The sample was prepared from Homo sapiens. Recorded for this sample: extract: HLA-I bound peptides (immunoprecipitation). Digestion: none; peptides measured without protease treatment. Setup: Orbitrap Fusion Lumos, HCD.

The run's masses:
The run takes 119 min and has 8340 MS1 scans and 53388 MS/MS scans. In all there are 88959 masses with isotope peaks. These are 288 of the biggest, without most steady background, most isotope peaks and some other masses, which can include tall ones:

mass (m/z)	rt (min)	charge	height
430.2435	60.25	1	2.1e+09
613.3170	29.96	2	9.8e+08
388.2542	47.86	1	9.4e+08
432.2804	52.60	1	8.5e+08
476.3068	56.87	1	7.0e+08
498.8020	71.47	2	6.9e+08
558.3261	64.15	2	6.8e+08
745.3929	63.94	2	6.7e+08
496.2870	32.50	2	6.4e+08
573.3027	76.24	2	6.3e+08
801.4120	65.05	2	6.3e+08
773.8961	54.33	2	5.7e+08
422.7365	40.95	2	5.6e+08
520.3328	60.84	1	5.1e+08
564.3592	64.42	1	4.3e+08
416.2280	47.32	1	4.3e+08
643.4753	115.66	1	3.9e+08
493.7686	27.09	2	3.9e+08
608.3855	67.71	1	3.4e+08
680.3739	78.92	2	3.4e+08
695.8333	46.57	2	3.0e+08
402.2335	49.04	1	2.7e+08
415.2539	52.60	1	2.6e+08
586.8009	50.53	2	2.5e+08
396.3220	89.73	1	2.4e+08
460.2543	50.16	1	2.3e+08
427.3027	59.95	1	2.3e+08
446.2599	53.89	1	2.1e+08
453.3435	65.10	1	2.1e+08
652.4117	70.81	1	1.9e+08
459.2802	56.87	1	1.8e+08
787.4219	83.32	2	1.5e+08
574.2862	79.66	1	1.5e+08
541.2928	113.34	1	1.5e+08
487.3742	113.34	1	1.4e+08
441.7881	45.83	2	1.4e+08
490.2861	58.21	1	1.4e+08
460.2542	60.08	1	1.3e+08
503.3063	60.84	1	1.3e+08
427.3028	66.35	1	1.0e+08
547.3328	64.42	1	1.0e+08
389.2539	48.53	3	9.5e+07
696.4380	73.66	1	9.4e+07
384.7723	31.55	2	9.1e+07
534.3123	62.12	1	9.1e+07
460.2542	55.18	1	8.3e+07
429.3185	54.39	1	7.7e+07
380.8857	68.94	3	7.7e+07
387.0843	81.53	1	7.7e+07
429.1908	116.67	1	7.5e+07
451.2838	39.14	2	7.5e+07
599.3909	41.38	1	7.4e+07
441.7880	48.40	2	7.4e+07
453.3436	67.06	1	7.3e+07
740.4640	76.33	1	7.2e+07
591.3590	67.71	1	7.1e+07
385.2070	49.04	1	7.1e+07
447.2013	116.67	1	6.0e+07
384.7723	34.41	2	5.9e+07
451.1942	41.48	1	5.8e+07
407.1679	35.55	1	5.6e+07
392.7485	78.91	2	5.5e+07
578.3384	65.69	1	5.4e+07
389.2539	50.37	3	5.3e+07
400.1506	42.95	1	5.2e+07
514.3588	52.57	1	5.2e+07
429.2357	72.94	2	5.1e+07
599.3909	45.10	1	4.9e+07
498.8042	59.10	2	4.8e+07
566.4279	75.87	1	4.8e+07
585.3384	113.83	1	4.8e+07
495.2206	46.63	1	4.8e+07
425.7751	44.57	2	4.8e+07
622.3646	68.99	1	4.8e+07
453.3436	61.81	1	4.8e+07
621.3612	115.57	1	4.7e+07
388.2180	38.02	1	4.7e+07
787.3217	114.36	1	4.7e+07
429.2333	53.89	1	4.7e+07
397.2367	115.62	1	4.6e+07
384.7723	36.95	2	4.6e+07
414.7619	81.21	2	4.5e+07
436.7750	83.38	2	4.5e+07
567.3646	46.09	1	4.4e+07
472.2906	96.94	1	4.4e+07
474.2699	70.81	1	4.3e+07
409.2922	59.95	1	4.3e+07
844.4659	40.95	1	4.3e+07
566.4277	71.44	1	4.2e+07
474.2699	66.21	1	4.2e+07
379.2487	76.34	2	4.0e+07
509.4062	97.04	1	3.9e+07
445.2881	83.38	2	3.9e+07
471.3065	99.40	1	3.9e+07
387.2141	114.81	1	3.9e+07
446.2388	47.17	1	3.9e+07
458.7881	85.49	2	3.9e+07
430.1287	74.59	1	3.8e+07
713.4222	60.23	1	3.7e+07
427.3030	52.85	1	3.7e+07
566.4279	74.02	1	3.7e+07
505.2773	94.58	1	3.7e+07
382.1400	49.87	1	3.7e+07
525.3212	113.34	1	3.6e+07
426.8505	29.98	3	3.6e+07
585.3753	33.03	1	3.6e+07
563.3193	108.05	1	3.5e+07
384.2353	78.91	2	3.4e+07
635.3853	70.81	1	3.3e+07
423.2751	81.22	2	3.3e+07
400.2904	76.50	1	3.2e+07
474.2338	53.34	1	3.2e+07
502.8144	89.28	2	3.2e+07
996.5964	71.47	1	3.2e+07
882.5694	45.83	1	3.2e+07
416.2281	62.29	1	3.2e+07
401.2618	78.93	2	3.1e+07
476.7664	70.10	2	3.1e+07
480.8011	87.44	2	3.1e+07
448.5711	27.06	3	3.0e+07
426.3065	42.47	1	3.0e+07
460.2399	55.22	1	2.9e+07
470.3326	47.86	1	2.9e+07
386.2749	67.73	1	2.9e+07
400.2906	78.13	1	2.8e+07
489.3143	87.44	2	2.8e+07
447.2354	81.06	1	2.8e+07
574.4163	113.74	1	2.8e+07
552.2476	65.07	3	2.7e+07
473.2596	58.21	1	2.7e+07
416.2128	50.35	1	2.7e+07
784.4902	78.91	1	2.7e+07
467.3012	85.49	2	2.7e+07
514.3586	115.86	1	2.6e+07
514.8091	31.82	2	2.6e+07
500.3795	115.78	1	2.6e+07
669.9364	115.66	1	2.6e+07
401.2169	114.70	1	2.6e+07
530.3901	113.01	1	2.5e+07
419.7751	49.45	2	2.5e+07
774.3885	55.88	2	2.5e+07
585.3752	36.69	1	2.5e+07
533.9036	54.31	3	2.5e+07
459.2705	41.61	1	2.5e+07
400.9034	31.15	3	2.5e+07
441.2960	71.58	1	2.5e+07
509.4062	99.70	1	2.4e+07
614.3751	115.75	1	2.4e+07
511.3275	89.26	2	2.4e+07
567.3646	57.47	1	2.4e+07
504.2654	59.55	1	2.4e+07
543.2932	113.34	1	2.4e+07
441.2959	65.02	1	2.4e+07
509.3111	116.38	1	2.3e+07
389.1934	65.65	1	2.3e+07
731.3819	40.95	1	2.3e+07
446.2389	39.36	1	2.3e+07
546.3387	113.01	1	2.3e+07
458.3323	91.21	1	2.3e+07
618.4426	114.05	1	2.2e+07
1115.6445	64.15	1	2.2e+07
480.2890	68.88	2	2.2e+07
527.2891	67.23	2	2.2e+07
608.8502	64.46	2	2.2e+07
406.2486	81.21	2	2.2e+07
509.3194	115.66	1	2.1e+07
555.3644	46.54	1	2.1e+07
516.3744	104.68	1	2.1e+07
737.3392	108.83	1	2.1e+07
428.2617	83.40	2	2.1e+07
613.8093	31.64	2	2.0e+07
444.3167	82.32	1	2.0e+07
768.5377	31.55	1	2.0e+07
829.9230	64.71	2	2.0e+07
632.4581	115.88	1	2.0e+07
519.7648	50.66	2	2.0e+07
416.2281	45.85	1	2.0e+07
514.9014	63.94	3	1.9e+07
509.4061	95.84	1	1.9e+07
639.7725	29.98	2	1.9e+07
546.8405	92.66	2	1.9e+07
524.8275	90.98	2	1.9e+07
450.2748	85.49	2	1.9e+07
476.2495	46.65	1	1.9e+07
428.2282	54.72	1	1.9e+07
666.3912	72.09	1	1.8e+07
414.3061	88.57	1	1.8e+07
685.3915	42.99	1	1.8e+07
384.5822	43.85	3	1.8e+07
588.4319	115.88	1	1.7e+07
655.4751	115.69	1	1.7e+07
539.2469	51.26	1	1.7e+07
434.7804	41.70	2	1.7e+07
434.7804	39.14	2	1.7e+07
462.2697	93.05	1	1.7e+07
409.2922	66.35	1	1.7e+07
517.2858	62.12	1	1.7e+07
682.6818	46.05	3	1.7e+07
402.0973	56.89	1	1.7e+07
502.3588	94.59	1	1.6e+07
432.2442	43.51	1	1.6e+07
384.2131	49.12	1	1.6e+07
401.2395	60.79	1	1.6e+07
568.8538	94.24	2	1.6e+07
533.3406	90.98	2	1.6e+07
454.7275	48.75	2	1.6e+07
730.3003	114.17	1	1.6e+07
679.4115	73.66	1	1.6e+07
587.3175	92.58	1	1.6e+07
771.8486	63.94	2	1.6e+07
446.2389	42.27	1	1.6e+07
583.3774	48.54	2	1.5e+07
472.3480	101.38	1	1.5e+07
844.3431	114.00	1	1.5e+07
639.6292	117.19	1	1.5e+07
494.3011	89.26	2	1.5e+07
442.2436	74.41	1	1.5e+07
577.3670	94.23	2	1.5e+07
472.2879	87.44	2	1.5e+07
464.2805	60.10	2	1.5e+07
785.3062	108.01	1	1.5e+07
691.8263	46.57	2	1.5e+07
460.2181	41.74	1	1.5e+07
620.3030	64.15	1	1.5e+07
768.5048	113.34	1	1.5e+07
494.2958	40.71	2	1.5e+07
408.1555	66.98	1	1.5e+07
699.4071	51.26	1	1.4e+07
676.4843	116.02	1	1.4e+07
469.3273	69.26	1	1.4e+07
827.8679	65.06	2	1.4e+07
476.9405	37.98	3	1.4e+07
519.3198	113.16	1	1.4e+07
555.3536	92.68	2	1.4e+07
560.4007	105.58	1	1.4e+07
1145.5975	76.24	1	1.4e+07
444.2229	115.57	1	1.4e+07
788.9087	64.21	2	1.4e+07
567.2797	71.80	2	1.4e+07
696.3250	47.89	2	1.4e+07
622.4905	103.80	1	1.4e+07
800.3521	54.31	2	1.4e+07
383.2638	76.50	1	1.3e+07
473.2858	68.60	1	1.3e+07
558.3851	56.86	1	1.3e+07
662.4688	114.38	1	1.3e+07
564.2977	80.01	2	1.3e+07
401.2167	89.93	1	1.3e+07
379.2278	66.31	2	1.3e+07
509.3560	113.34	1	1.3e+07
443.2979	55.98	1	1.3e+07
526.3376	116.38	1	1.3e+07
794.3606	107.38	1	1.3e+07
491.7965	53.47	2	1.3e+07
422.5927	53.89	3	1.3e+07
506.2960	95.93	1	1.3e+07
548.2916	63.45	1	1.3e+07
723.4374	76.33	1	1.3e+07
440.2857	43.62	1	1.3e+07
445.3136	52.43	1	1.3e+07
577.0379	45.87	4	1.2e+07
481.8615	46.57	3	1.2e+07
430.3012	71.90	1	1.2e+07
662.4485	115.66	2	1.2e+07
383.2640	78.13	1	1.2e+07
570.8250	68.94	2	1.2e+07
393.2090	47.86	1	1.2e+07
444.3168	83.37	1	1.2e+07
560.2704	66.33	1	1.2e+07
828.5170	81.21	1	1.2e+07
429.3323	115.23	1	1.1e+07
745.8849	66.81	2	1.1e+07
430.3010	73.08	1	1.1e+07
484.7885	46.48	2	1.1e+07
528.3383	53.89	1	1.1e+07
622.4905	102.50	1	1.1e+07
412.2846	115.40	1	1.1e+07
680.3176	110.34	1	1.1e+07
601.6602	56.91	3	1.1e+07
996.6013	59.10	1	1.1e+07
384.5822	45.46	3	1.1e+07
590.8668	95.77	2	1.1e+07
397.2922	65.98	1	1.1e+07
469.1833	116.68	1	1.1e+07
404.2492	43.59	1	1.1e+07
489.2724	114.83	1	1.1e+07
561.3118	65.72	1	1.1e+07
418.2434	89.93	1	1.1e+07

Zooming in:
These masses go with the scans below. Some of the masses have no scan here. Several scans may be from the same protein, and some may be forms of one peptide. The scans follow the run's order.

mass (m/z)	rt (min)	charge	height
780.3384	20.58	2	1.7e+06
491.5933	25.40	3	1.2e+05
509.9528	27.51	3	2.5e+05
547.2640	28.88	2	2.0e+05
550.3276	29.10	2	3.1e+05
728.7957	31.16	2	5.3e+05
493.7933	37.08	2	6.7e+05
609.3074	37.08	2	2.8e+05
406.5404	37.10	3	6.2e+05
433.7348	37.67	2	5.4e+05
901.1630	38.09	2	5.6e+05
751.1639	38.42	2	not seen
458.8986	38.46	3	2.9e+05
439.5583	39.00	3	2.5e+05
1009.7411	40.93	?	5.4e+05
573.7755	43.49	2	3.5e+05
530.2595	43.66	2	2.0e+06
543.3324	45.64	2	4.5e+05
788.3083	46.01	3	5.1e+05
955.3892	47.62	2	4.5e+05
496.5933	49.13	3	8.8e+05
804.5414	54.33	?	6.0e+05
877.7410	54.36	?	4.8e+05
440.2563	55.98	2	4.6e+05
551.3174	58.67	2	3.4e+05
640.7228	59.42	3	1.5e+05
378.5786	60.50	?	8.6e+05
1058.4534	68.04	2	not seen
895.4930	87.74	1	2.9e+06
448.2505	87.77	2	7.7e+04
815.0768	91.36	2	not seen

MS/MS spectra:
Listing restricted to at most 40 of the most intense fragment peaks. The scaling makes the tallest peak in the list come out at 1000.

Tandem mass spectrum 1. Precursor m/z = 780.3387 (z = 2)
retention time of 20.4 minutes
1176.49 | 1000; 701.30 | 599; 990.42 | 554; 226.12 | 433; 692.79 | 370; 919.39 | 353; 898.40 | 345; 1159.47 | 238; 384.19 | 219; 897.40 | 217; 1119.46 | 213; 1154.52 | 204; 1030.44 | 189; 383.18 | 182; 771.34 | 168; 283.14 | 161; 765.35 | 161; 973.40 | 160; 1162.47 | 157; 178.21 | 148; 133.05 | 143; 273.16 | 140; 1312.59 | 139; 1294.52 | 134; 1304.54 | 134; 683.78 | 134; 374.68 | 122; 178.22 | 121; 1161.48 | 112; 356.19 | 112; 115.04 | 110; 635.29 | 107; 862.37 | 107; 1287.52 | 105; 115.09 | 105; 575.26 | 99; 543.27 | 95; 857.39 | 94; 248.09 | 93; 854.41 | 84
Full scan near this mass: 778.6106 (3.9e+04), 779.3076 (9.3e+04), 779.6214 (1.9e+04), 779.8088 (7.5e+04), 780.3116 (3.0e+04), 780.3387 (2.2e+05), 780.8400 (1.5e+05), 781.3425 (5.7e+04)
Labelled peaks: -
Call: unassigned

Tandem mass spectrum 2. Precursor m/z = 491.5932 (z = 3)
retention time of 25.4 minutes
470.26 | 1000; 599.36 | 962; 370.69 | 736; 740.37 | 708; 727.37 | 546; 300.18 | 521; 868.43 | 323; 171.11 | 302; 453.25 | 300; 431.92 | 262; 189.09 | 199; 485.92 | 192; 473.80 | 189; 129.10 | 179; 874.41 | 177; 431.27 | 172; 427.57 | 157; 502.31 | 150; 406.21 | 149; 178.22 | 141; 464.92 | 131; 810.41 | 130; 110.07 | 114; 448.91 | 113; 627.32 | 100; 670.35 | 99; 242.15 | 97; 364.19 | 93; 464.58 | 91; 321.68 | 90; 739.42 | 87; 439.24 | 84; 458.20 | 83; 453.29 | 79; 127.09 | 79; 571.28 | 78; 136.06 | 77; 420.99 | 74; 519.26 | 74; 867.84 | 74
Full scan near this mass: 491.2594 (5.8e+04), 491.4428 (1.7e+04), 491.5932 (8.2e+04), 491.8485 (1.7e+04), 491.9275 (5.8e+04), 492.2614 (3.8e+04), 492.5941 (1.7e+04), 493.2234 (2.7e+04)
Labelled peaks: 431.27 y3, 502.31 y4, 599.36 y5, 300.18 y5++, 453.25 y12+++, 458.20 b4, 571.28 b5, 670.35 b6, 727.37 b7, 364.19 b7++, 874.41 b8, 739.42 y7-CH4SO, 810.41 b8-CH4SO, 470.26 prec-CH4SO+++, 485.92 prec-NH3+++
Call: DGERLVGM[+15.9949]PAKRQ
Reliability: 0.99
Close rivals: none
Source protein: Stress-70 protein, mitochondrial (HSPA9, P38646)

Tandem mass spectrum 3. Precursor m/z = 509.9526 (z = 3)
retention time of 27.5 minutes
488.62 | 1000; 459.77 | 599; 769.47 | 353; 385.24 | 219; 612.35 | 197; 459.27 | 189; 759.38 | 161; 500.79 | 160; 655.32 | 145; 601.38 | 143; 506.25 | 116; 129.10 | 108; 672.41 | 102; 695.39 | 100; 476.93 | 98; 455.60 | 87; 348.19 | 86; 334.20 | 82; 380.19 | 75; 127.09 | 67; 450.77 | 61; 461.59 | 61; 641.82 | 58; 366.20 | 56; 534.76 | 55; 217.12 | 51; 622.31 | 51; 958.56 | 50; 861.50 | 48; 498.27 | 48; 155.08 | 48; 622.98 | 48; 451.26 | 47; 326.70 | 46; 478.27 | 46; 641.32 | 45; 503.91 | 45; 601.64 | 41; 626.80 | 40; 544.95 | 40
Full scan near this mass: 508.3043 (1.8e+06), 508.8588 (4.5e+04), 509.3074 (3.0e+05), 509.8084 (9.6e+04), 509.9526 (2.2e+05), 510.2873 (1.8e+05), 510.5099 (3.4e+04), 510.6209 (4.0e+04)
Labelled peaks: 601.38 y5, 672.41 y6, 769.47 y7, 385.24 y7++, 612.35 b6, 759.38 b7, 380.19 b7++, 695.39 b7-CH4SO, 488.62 prec-CH4SO+++
Call: GERLVGM[+15.9949]PAKRQAV
Reliability: 0.90
Close rivals: none
Source protein: Stress-70 protein, mitochondrial (HSPA9, P38646)

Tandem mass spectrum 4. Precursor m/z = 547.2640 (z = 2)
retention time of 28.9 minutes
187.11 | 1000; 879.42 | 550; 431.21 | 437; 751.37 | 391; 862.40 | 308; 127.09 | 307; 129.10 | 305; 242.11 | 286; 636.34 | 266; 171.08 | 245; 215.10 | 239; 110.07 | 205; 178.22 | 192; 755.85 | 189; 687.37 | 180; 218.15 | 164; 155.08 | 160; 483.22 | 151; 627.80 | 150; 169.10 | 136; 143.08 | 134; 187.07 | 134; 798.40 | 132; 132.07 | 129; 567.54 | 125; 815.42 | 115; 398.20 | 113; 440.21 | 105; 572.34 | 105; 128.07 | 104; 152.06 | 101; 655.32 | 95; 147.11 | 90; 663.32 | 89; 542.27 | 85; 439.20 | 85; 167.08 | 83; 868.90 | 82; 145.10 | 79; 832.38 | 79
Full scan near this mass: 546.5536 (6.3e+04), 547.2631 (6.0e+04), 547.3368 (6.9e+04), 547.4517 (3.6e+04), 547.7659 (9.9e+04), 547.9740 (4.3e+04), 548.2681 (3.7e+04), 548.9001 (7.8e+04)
Labelled peaks: 147.11 y1, 218.15 y2, 636.34 y6, 751.37 y7, 879.42 y8, 440.21 y8++, 215.10 b2, 129.10 y1-H2O, 572.34 y6-CH4SO, 687.37 y7-CH4SO, 815.42 y8-CH4SO, 862.40 y8-NH3, 431.21 y8-H2O++, 187.11 a2
Call: DVQDGM[+15.9949]TIAK
Reliability: 0.99
Close rivals: none
Source protein: Aldehyde dehydrogenase, mitochondrial (ALDH2, P05091)

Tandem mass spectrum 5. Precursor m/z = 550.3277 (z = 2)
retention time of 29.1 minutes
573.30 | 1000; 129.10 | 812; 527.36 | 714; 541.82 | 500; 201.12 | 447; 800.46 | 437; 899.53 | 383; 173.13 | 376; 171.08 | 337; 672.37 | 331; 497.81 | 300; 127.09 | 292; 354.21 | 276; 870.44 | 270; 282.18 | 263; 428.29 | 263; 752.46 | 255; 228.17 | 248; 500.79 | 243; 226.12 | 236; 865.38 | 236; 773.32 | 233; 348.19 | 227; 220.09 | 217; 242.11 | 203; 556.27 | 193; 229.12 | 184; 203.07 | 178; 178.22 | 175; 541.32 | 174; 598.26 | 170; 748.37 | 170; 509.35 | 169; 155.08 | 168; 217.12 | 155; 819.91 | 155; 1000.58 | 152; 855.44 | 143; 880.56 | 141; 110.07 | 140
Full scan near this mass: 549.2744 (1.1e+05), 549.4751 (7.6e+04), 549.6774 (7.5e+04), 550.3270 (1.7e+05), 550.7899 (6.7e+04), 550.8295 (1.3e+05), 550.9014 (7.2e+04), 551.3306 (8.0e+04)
Labelled peaks: 220.09 y2, 348.19 y3, 573.30 y5, 672.37 y6, 800.46 y7, 899.53 y8, 1000.58 y9, 500.79 y9++, 201.12 b2, 428.29 b4, 527.36 b5, 752.46 b7, 880.56 b8, 497.81 b9++, 203.07 y2-NH3, 556.27 y5-NH3, 282.18 b3-H2O, 509.35 b5-H2O, 173.13 a2, 541.32 prec-H2O++, 541.82 prec-NH3++, 226.12 internal PQ, 228.17 internal VK, 354.21 internal PQK
Call: VTVKVPQKNS
Reliability: 0.99
Close rivals: none
Source protein: Aldehyde dehydrogenase, mitochondrial (ALDH2, P05091)

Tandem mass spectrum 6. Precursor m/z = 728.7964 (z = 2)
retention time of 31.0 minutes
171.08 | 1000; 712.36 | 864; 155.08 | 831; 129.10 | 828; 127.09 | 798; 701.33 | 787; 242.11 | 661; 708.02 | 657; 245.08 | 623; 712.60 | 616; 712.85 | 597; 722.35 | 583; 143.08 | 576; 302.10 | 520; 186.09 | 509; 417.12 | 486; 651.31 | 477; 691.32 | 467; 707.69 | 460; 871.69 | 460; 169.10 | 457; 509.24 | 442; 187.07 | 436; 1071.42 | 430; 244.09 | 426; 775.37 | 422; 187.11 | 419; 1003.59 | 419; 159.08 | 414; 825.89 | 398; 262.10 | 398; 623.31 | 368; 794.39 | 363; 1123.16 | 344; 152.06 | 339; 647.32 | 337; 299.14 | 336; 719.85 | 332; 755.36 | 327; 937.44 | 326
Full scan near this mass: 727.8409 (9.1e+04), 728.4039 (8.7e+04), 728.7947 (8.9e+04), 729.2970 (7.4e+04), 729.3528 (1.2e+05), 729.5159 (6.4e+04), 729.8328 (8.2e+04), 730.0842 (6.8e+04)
Labelled peaks: 262.10 y2, 1071.42 y11, 143.08 b2, 651.31 b8, 722.35 b9, 244.09 y2-H2O, 245.08 y2-NH3, 302.10 y3-NH3, 417.12 y4-NH3, 509.24 internal PPAADG
Call: AAADGPPAADGEDGQD
Reliability: 0.90
Close rivals: none
Source protein: Thioredoxin domain-containing protein 5 (TXNDC5, Q8NBS9)

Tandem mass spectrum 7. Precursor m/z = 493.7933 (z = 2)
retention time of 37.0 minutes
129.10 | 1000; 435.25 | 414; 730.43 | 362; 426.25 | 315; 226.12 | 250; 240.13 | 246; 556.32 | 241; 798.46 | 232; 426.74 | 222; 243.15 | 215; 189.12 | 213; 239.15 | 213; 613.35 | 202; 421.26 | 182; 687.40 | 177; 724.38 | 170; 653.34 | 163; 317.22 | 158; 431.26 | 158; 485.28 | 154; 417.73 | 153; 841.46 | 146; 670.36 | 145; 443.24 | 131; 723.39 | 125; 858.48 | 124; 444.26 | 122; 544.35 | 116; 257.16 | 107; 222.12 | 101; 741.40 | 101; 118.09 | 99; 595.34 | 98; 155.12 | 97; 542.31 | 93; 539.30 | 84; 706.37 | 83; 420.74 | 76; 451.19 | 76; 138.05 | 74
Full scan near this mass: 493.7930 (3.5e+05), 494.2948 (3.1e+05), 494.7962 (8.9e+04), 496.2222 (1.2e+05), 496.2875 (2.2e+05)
Labelled peaks: 118.09 y1, 189.12 y2, 317.22 y3, 431.26 y4, 544.35 y5, 730.43 y6, 858.48 y7, 257.16 b2, 443.24 b3, 556.32 b4, 670.36 b5, 798.46 b6, 435.25 b7++, 841.46 y7-NH3, 239.15 b2-H2O, 240.13 b2-NH3, 539.30 b4-NH3, 653.34 b5-NH3, 426.25 b7-H2O++, 426.74 b7-NH3++, 485.28 prec-NH3++, 243.15 internal NK, 542.31 internal WINK
Call: KQWINKAV
Reliability: 0.99
Close rivals: none
Source protein: Haptoglobin (HP, P00738) (or a close relative)

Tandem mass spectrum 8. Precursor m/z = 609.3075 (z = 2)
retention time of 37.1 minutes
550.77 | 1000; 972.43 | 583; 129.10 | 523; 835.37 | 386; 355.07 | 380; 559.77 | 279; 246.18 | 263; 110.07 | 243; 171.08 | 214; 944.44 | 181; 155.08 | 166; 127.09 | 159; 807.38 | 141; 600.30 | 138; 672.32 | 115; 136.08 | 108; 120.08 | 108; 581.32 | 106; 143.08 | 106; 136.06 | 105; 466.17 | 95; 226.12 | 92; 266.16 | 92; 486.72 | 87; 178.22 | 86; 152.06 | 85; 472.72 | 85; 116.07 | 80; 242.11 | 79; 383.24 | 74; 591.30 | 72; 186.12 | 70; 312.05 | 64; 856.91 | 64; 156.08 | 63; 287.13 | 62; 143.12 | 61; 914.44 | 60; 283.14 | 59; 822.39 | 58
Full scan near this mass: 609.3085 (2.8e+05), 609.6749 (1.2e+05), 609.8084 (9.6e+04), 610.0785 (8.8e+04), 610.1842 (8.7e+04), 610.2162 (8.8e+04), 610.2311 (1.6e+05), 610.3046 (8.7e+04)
Labelled peaks: 246.18 y2, 383.24 y3, 835.37 b6, 972.43 b7, 486.72 b7++, 550.77 b8++, 807.38 a6, 944.44 a7, 600.30 prec-H2O++, 266.16 internal HK, 110.07 imm. H, 120.08 imm. F, 136.08 imm. Y
Call: [-17.0265]-QREQFYHKV
Reliability: 0.98
Close rivals: none
Source protein: Hydroxymethylglutaryl-CoA synthase, mitochondrial (HMGCS2, P54868)

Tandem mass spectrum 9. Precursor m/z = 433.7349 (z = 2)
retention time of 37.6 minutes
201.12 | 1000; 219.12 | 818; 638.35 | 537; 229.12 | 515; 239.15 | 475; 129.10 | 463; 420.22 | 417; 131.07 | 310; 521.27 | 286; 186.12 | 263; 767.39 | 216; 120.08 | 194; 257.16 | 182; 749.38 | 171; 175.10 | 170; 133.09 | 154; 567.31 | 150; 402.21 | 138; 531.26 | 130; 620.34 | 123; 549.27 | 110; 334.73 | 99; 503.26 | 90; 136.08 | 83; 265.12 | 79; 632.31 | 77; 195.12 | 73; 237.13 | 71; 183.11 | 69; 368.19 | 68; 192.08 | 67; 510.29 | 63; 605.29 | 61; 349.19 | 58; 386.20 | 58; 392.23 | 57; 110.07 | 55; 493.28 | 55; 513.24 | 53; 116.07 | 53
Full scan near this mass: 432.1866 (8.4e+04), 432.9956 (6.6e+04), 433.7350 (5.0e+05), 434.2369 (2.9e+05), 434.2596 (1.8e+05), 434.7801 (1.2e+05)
Labelled peaks: 510.29 y4, 567.31 y5, 638.35 y6, 767.39 y7, 229.12 b2, 749.38 b7, 620.34 y6-H2O, 201.12 a2, 257.16 internal AGK, 349.19 internal GKY, 386.20 internal EAGK, 420.22 internal AGKY, 136.08 imm. Y
Call: VEAGKYTV
Reliability: 0.99
Close rivals: none
Source protein: Hydroxymethylglutaryl-CoA synthase, mitochondrial (HMGCS2, P54868)

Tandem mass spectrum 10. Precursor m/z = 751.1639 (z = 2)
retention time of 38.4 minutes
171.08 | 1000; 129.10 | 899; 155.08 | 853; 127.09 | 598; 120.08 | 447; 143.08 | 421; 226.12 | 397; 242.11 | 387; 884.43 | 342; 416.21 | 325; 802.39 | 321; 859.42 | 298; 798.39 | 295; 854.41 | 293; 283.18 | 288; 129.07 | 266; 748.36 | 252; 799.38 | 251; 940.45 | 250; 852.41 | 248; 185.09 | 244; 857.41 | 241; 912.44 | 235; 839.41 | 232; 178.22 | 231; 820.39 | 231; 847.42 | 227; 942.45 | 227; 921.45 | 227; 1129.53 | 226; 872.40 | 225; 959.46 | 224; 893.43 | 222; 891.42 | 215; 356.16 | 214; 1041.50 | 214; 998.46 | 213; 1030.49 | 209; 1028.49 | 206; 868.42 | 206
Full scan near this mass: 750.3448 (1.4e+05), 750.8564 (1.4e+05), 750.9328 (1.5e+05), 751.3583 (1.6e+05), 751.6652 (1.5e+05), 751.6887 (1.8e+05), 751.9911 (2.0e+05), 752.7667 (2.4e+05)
Labelled peaks: -
Call: no confident match

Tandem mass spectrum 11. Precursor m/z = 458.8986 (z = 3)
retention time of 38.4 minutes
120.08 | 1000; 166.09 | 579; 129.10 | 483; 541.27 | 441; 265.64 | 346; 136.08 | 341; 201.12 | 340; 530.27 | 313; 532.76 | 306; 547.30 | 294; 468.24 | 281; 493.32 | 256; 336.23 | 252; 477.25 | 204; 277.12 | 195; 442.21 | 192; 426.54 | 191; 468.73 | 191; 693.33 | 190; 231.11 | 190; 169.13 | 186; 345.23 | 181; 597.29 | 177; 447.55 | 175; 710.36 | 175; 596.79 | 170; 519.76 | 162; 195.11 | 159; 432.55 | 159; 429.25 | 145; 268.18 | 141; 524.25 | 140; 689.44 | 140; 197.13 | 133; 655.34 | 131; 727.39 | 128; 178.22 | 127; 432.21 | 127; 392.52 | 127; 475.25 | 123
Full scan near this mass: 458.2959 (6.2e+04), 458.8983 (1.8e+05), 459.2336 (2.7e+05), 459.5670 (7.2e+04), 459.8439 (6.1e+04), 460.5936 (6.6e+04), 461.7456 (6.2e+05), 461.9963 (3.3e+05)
Labelled peaks: 166.09 y1, 547.30 b4, 710.36 b5, 477.25 b7++, 541.27 b8++, 277.12 y2-NH3, 268.18 b2-NH3, 530.27 b4-NH3, 265.64 b4-NH3++, 693.33 b5-NH3, 468.24 b7-H2O++, 468.73 b7-NH3++, 532.76 b8-NH3++, 596.79 b9-NH3++, 120.08 imm. F, 136.08 imm. Y, 597.29 b9-NH3++ iso1
Call: KRFDYKDQQF
Reliability: 0.99
Close rivals: none
Source protein: Cytochrome P450 2C9 (CYP2C9, P11712) (or a close relative)

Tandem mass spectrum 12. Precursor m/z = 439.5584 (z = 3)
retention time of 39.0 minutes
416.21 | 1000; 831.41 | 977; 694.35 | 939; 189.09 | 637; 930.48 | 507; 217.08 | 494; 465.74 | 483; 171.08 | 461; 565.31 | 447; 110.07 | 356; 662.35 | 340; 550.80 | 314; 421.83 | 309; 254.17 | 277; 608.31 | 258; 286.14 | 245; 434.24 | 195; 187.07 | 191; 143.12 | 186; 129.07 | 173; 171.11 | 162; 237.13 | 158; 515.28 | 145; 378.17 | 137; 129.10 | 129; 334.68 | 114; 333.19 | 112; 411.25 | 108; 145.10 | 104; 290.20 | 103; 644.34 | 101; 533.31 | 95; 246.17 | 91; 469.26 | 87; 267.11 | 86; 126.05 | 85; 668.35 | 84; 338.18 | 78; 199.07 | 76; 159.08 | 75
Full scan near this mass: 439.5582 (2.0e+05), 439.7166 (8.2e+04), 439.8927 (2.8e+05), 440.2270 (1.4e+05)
Labelled peaks: 338.18 y2, 565.31 y4, 694.35 y5, 831.41 y6, 416.21 y6++, 930.48 y7, 465.74 y7++, 515.28 y8++, 550.80 y9++, 608.31 y10++, 217.08 b2, 199.07 b2-H2O, 189.09 a2, 143.12 internal AV-CO, 159.08 internal DA-CO, 171.11 internal AV, 187.07 internal DA, 237.13 internal VH, 267.11 internal HE, 286.14 internal DAV, 110.07 imm. H
Call: TDAVVHEVQRY
Reliability: 0.99
Close rivals: none
Source protein: Cytochrome P450 2C9 (CYP2C9, P11712) (or a close relative)

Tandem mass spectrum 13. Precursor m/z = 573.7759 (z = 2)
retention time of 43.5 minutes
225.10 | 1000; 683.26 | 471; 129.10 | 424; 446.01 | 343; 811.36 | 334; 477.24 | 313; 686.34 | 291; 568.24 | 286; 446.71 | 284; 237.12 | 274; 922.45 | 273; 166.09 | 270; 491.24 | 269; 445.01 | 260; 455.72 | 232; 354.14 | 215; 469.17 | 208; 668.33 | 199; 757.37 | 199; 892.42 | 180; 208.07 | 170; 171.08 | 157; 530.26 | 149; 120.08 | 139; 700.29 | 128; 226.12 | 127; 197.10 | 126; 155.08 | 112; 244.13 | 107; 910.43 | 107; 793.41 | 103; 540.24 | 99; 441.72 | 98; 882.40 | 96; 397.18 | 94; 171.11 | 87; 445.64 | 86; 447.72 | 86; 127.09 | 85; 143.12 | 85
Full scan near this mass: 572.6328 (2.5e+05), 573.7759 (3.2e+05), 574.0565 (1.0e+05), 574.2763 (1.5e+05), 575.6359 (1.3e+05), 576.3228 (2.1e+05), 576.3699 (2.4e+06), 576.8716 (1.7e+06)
Labelled peaks: 166.09 y1, 237.12 y2, 793.41 y7, 922.45 y8, 530.26 y9++, 225.10 b2, 354.14 b3, 469.17 b4, 568.24 b5, 683.26 b6, 811.36 b7, 910.43 b8, 455.72 b8++, 491.24 b9++, 397.18 b7-H2O++, 892.42 b8-H2O, 446.71 b8-H2O++, 197.10 a2, 540.24 a5, 143.12 internal VA-CO, 171.11 internal VA, 244.13 internal DK, 120.08 imm. F
Call: SHEDVDKVAF
Reliability: 0.99
Close rivals: none
Source protein: Aldehyde dehydrogenase, mitochondrial (ALDH2, P05091)

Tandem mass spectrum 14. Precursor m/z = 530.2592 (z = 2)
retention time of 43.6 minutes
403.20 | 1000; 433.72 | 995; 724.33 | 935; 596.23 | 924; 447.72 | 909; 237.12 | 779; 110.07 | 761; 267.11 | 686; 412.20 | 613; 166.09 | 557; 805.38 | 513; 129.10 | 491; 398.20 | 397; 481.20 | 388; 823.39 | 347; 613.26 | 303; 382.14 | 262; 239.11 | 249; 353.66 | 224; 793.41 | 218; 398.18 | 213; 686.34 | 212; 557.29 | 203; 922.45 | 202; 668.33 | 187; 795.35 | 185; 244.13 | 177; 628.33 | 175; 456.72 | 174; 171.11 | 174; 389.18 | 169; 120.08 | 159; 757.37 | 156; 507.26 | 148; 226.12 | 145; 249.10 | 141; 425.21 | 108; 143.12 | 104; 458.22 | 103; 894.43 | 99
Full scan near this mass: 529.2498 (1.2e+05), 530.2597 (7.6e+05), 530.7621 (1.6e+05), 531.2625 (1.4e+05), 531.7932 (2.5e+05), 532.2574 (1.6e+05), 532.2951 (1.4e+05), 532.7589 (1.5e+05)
Compared with scan 13, this peptide measures about 87.03 Da lighter. The peaks in common include that scan's y1, y2, y7 and y8. Shifted by that mass: scan 13's b3 to 267.11 (b2 here), b4 to 382.14 (b3 here), b5 to 481.20 (b4 here), b6 to 596.23 (b5 here), b7 to 724.33 (b6 here).
Labelled peaks: 166.09 y1, 237.12 y2, 793.41 y7, 922.45 y8, 267.11 b2, 382.14 b3, 481.20 b4, 596.23 b5, 724.33 b6, 823.39 b7, 412.20 b7++, 894.43 b8, 447.72 b8++, 249.10 b2-H2O, 353.66 b6-H2O++, 805.38 b7-H2O, 403.20 b7-H2O++, 239.11 a2, 143.12 internal VA-CO, 171.11 internal VA, 244.13 internal DK, 458.22 internal DVDK, 110.07 imm. H, 120.08 imm. F
Call: HEDVDKVAF
Reliability: 0.99
Close rivals: none
Source protein: Aldehyde dehydrogenase, mitochondrial (ALDH2, P05091)

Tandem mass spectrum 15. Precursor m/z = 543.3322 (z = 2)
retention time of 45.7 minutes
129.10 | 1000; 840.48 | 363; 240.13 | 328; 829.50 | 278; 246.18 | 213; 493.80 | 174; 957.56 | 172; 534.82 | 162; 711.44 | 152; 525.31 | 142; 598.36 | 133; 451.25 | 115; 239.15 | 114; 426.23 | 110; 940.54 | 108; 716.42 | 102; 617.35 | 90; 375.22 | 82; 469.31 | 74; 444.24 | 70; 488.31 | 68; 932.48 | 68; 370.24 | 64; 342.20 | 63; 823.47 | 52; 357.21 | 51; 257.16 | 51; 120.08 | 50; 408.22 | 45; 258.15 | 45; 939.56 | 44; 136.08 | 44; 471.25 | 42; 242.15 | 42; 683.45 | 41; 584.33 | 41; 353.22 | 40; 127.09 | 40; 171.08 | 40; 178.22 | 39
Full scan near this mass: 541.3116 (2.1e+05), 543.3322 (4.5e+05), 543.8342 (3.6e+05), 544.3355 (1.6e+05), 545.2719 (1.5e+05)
Labelled peaks: 246.18 y2, 375.22 y3, 488.31 y4, 617.35 y5, 716.42 y6, 829.50 y7, 957.56 y8, 257.16 b2, 370.24 b3, 469.31 b4, 598.36 b5, 711.44 b6, 840.48 b7, 357.21 y3-H2O, 939.56 y8-H2O, 940.54 y8-NH3, 239.15 b2-H2O, 240.13 b2-NH3, 353.22 b3-NH3, 683.45 a6, 534.82 prec-NH3++, 242.15 internal QL, 258.15 internal EK, 342.20 internal LVE, 471.25 internal VEIE
Call: KQLVEIEKV
Reliability: 0.99
Close rivals: none
Source protein: Haptoglobin (HP, P00738) (or a close relative)

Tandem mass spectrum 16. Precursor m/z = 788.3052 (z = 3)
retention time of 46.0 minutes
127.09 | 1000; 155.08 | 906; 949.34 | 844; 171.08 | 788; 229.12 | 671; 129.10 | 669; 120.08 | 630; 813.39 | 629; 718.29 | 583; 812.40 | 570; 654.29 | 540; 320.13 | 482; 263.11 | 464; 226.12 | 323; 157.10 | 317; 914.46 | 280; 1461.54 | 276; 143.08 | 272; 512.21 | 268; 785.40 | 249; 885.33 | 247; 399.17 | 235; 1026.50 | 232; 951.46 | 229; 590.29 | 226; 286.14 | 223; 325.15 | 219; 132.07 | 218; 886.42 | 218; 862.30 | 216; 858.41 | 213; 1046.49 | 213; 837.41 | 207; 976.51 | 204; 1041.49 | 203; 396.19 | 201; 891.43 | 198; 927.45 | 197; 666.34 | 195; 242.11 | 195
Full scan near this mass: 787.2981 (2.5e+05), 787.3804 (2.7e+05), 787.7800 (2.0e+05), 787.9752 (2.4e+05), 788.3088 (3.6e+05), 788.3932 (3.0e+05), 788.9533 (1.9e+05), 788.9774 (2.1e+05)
Labelled peaks: -
Call: no peptide assigned

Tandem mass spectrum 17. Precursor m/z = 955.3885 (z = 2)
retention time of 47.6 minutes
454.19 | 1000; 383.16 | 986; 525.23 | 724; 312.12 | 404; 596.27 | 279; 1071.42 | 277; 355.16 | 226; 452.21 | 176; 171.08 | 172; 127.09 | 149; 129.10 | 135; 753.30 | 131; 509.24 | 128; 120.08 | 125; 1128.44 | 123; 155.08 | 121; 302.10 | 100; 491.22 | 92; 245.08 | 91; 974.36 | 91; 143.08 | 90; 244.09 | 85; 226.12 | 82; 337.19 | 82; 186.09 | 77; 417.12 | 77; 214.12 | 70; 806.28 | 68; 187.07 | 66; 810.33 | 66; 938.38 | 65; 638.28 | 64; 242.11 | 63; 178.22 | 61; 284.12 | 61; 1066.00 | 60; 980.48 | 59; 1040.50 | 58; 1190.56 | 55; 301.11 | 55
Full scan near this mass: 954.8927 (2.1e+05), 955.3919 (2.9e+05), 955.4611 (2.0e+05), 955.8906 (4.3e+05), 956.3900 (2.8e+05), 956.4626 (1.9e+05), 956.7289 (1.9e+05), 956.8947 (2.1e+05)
Labelled peaks: 806.28 y8, 974.36 y10, 1071.42 y11, 1128.44 y12, 312.12 b3, 383.16 b4, 454.19 b5, 525.23 b6, 596.27 b7, 244.09 y2-H2O, 245.08 y2-NH3, 301.11 y3-H2O, 302.10 y3-NH3, 417.12 y4-NH3, 284.12 a3, 355.16 a4, 127.09 internal GP-CO, 143.08 internal AA, 155.08 internal GP, 186.09 internal GQ, 187.07 internal AD, 214.12 internal AAA, 337.19 internal PPAA, 452.21 internal PPAAD, 509.24 internal PPAADG
Call: [-17.0265]-QEAAAAAADGPPAADGEDGQD
Reliability: 0.90
Close rivals: none
Source protein: Thioredoxin domain-containing protein 5 (TXNDC5, Q8NBS9)

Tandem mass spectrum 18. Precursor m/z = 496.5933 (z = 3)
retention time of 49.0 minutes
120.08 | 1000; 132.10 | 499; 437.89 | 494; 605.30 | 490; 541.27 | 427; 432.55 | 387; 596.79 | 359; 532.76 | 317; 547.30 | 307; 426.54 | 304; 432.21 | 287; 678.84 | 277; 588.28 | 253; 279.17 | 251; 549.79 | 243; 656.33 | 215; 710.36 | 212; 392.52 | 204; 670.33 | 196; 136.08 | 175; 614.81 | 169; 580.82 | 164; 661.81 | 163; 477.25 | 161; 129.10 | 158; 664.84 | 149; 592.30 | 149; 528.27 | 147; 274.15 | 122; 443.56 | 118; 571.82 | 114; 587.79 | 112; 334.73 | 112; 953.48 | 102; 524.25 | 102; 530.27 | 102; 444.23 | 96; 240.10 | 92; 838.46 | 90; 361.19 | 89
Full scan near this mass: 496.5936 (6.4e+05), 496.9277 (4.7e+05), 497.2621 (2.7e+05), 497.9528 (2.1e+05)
Relative to scan 11, this peptide measures about 113.08 Da heavier. The peaks in common include that scan's b4, b5, b7++ and b8++. Shifted by that mass: scan 11's y1 to 279.17 (y2 here).
Labelled peaks: 132.10 y1, 279.17 y2, 547.30 b4, 274.15 b4++, 710.36 b5, 838.46 b6, 953.48 b7, 477.25 b7++, 541.27 b8++, 605.30 b9++, 678.84 b10++, 530.27 b4-NH3, 532.76 b8-NH3++, 596.79 b9-NH3++, 670.33 b10-NH3++, 120.08 imm. F, 136.08 imm. Y
Call: KRFDYKDQQFL
Reliability: 0.99
Close rivals: none
Source protein: Cytochrome P450 2C9 (CYP2C9, P11712) (or a close relative)

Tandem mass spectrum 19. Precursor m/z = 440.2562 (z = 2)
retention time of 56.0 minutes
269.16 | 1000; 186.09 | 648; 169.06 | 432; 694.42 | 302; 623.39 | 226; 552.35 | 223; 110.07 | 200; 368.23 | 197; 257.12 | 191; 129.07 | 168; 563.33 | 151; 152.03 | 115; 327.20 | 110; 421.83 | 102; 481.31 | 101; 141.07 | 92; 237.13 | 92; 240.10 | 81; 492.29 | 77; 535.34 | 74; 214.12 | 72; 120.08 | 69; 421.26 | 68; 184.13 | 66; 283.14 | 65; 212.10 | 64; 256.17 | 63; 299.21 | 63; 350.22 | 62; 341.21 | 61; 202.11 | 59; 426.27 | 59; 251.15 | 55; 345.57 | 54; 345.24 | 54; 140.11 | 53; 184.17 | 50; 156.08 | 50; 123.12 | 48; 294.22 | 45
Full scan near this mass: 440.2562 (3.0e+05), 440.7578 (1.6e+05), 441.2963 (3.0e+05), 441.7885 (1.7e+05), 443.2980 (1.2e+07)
Labelled peaks: 269.16 y2, 368.23 y3, 481.31 y4, 552.35 y5, 623.39 y6, 694.42 y7, 186.09 b2, 257.12 b3, 251.15 y2-H2O, 350.22 y3-H2O, 169.06 b2-NH3, 240.10 b3-NH3, 214.12 internal AAA, 237.13 internal VH, 256.17 internal AAL, 327.20 internal AAAL, 421.26 internal ALVH, 110.07 imm. H
Call: GQAAALVHI
Reliability: 0.99
Close rivals: none
Source protein: Aldehyde oxidase (AOX1, Q06278)

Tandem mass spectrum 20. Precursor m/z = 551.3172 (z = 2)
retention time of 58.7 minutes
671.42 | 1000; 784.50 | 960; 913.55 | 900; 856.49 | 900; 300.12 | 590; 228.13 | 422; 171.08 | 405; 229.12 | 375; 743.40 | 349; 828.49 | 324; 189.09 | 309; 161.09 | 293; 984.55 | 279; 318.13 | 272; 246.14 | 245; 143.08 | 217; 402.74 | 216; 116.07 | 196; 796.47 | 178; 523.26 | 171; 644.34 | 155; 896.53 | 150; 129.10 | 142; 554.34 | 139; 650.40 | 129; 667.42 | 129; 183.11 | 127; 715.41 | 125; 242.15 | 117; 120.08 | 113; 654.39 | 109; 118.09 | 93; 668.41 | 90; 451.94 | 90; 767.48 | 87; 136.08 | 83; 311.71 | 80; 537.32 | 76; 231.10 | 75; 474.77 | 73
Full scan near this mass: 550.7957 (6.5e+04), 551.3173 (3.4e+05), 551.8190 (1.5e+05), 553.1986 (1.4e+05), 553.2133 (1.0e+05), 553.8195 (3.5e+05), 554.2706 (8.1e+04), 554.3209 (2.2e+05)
Labelled peaks: 118.09 y1, 246.14 y2, 671.42 y6, 784.50 y7, 913.55 y8, 189.09 b2, 318.13 b3, 644.34 b6, 743.40 b7, 856.49 b8, 984.55 b9, 228.13 y2-H2O, 229.12 y2-NH3, 654.39 y6-NH3, 767.48 y7-NH3, 896.53 y8-NH3, 171.08 b2-H2O, 300.12 b3-H2O, 161.09 a2, 715.41 a7, 828.49 a8, 231.10 internal TE, 242.15 internal IQ
Call: STEIGRVIQV
Reliability: 0.99
Close rivals: none
Source protein: Aldehyde dehydrogenase, mitochondrial (ALDH2, P05091)

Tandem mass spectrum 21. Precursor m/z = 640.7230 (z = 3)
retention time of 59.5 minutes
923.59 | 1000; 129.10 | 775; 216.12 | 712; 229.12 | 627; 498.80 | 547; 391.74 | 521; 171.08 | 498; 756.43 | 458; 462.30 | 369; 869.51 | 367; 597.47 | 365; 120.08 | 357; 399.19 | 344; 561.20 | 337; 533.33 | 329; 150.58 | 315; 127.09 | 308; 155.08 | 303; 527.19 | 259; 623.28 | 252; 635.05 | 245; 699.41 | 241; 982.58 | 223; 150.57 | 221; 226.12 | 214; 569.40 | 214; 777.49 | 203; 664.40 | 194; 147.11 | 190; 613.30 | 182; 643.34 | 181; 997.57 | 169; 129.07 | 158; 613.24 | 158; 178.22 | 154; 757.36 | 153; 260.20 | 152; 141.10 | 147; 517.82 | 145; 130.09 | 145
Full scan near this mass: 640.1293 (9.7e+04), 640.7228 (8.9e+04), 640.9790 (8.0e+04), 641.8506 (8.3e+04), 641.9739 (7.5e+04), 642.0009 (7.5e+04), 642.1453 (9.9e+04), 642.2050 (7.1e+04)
Labelled peaks: 147.11 y1, 260.20 y2, 569.40 y5, 923.59 y8, 462.30 y8++, 643.34 b6, 756.43 b7, 869.51 b8, 997.57 b9, 129.10 y1-H2O, 130.09 y1-NH3, 517.82 y9-NH3++, 635.05 prec-NH3+++, 664.40 internal PEKPIV
Call: KLDTQGLLQPEKPIVLK
Reliability: 0.90
Close rivals: none
Source protein: Cytochrome P450 3A5 (CYP3A5, P20815)

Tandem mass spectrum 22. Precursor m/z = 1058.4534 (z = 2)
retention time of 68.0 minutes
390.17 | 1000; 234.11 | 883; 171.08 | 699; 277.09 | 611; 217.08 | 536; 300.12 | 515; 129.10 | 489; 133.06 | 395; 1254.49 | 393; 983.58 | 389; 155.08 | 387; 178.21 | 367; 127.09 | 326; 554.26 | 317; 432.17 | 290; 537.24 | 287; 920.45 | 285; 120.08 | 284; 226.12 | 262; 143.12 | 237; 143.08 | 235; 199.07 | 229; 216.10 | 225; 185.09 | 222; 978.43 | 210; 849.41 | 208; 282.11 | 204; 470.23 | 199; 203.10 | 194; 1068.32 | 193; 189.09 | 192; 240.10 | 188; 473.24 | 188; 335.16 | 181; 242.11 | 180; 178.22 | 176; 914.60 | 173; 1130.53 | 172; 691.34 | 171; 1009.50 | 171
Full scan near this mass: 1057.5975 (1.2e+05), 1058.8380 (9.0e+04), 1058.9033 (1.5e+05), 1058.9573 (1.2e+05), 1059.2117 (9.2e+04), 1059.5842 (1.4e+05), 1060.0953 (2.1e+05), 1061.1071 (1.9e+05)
Labelled peaks: 133.06 y1, 234.11 y2, 335.16 y3, 277.09 b2, 390.17 b3, 537.24 b4, 1254.49 b11, 216.10 y2-H2O, 217.08 y2-NH3, 432.17 y4-H2O, 473.24 b4-CH4SO, 120.08 imm. F
Call: M[+15.9949]ELFQDSGNTDIEGIDTTN
Reliability: 0.90
Close rivals: none
Source protein: Hydroxymethylglutaryl-CoA synthase, mitochondrial (HMGCS2, P54868)

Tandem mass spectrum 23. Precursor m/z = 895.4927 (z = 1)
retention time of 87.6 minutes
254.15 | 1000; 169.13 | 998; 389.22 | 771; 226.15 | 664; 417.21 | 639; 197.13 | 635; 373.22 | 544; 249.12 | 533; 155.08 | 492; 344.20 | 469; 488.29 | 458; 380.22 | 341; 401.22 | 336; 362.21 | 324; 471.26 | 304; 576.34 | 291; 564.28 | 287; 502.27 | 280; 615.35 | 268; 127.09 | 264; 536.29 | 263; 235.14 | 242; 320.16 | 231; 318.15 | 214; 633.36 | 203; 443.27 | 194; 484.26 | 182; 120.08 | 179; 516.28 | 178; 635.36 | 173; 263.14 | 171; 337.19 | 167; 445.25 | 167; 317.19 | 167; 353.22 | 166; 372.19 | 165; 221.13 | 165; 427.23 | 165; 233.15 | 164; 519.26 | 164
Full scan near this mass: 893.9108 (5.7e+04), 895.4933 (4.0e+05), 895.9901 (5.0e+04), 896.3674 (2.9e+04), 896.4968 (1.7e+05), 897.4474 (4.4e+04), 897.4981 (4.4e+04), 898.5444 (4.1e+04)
Labelled peaks: 233.15 y2, 380.22 y3, 576.34 y5, 633.36 y6, 263.14 b2, 320.16 b3, 417.21 b4, 516.28 b5, 362.21 y3-H2O, 615.35 y6-H2O, 235.14 a2, 389.22 a4, 488.29 a5, 254.15 internal GPV, 318.15 internal YGP, 344.20 internal PVF, 401.22 internal GPVF, 445.25 internal PVFT, 120.08 imm. F
Call: VYGPVFTL
Reliability: 0.98
Close rivals: none
Source protein: Cytochrome P450 2C9 (CYP2C9, P11712)

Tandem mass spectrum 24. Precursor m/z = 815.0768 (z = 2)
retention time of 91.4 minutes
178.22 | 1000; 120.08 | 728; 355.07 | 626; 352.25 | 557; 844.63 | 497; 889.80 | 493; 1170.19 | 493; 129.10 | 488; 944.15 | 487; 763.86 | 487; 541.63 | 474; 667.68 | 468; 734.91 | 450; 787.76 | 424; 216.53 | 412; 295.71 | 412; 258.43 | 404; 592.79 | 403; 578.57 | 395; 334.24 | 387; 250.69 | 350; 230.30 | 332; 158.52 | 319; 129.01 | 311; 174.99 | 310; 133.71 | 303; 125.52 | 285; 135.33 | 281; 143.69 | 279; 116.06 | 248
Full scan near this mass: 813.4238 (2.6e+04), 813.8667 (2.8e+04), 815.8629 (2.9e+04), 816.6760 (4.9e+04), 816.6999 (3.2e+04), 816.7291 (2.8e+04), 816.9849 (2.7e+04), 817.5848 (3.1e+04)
Labelled peaks: -
Call: no confident match

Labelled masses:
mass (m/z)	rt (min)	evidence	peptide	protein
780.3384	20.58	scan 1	not assigned	-
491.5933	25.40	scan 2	DGERLVGM[+15.9949]PAKRQ	HSPA9
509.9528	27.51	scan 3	GERLVGM[+15.9949]PAKRQAV	HSPA9
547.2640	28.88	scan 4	DVQDGM[+15.9949]TIAK	ALDH2
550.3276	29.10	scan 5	VTVKVPQKNS	ALDH2
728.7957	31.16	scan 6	AAADGPPAADGEDGQD	TXNDC5
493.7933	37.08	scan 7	KQWINKAV	HP (or a close relative)
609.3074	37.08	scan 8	[-17.0265]-QREQFYHKV	HMGCS2
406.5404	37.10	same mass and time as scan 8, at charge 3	[-17.0265]-QREQFYHKV	HMGCS2
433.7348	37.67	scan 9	VEAGKYTV	HMGCS2
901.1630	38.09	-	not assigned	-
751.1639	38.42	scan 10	not assigned	-
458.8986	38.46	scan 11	KRFDYKDQQF	CYP2C9 (or a close relative)
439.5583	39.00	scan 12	TDAVVHEVQRY	CYP2C9 (or a close relative)
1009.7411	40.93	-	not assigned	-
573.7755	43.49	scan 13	SHEDVDKVAF	ALDH2
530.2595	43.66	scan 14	HEDVDKVAF	ALDH2
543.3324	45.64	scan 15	KQLVEIEKV	HP (or a close relative)
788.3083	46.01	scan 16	not assigned	-
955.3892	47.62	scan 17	[-17.0265]-QEAAAAAADGPPAADGEDGQD	TXNDC5
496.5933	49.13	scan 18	KRFDYKDQQFL	CYP2C9 (or a close relative)
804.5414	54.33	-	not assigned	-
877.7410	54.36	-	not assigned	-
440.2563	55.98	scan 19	GQAAALVHI	AOX1
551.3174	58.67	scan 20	STEIGRVIQV	ALDH2
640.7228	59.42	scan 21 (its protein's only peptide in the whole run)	KLDTQGLLQPEKPIVLK	CYP3A5 (rests on one peptide)
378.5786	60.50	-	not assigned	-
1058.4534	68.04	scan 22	M[+15.9949]ELFQDSGNTDIEGIDTTN	HMGCS2
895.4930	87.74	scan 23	VYGPVFTL	CYP2C9
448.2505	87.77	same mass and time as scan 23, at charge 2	VYGPVFTL	CYP2C9
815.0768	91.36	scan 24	not assigned	-

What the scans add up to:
- Scans 2 and 3: 2 peptides of Stress-70 protein, mitochondrial (HSPA9, P38646). These scans cover residues 96-110 of its 679 residues.
- Scans 4, 5, 13, 14 and 20: 5 peptides of Aldehyde dehydrogenase, mitochondrial (ALDH2, P05091). These scans cover residues 251-260, 263-272, 405-414 and 508-517 of its 517 residues.
- Scans 6 and 17: 2 peptides of Thioredoxin domain-containing protein 5 (TXNDC5, Q8NBS9). These scans cover residues 39-59 of its 432 residues.
- Scans 7 and 15: 2 peptides of Haptoglobin (HP, P00738). These scans cover residues 72-79 and 228-236 of its 406 residues. Each could also come from a close relative.
- Scans 8, 9 and 22: 3 peptides of Hydroxymethylglutaryl-CoA synthase, mitochondrial (HMGCS2, P54868). These scans cover residues 79-86, 146-164 and 466-474 of its 508 residues.
- Scans 11, 12, 18 and 23: 4 peptides of Cytochrome P450 2C9 (CYP2C9, P11712). These scans cover residues 60-67, 185-195 and 348-358 of its 490 residues. 3 of the peptides could also come from a close relative.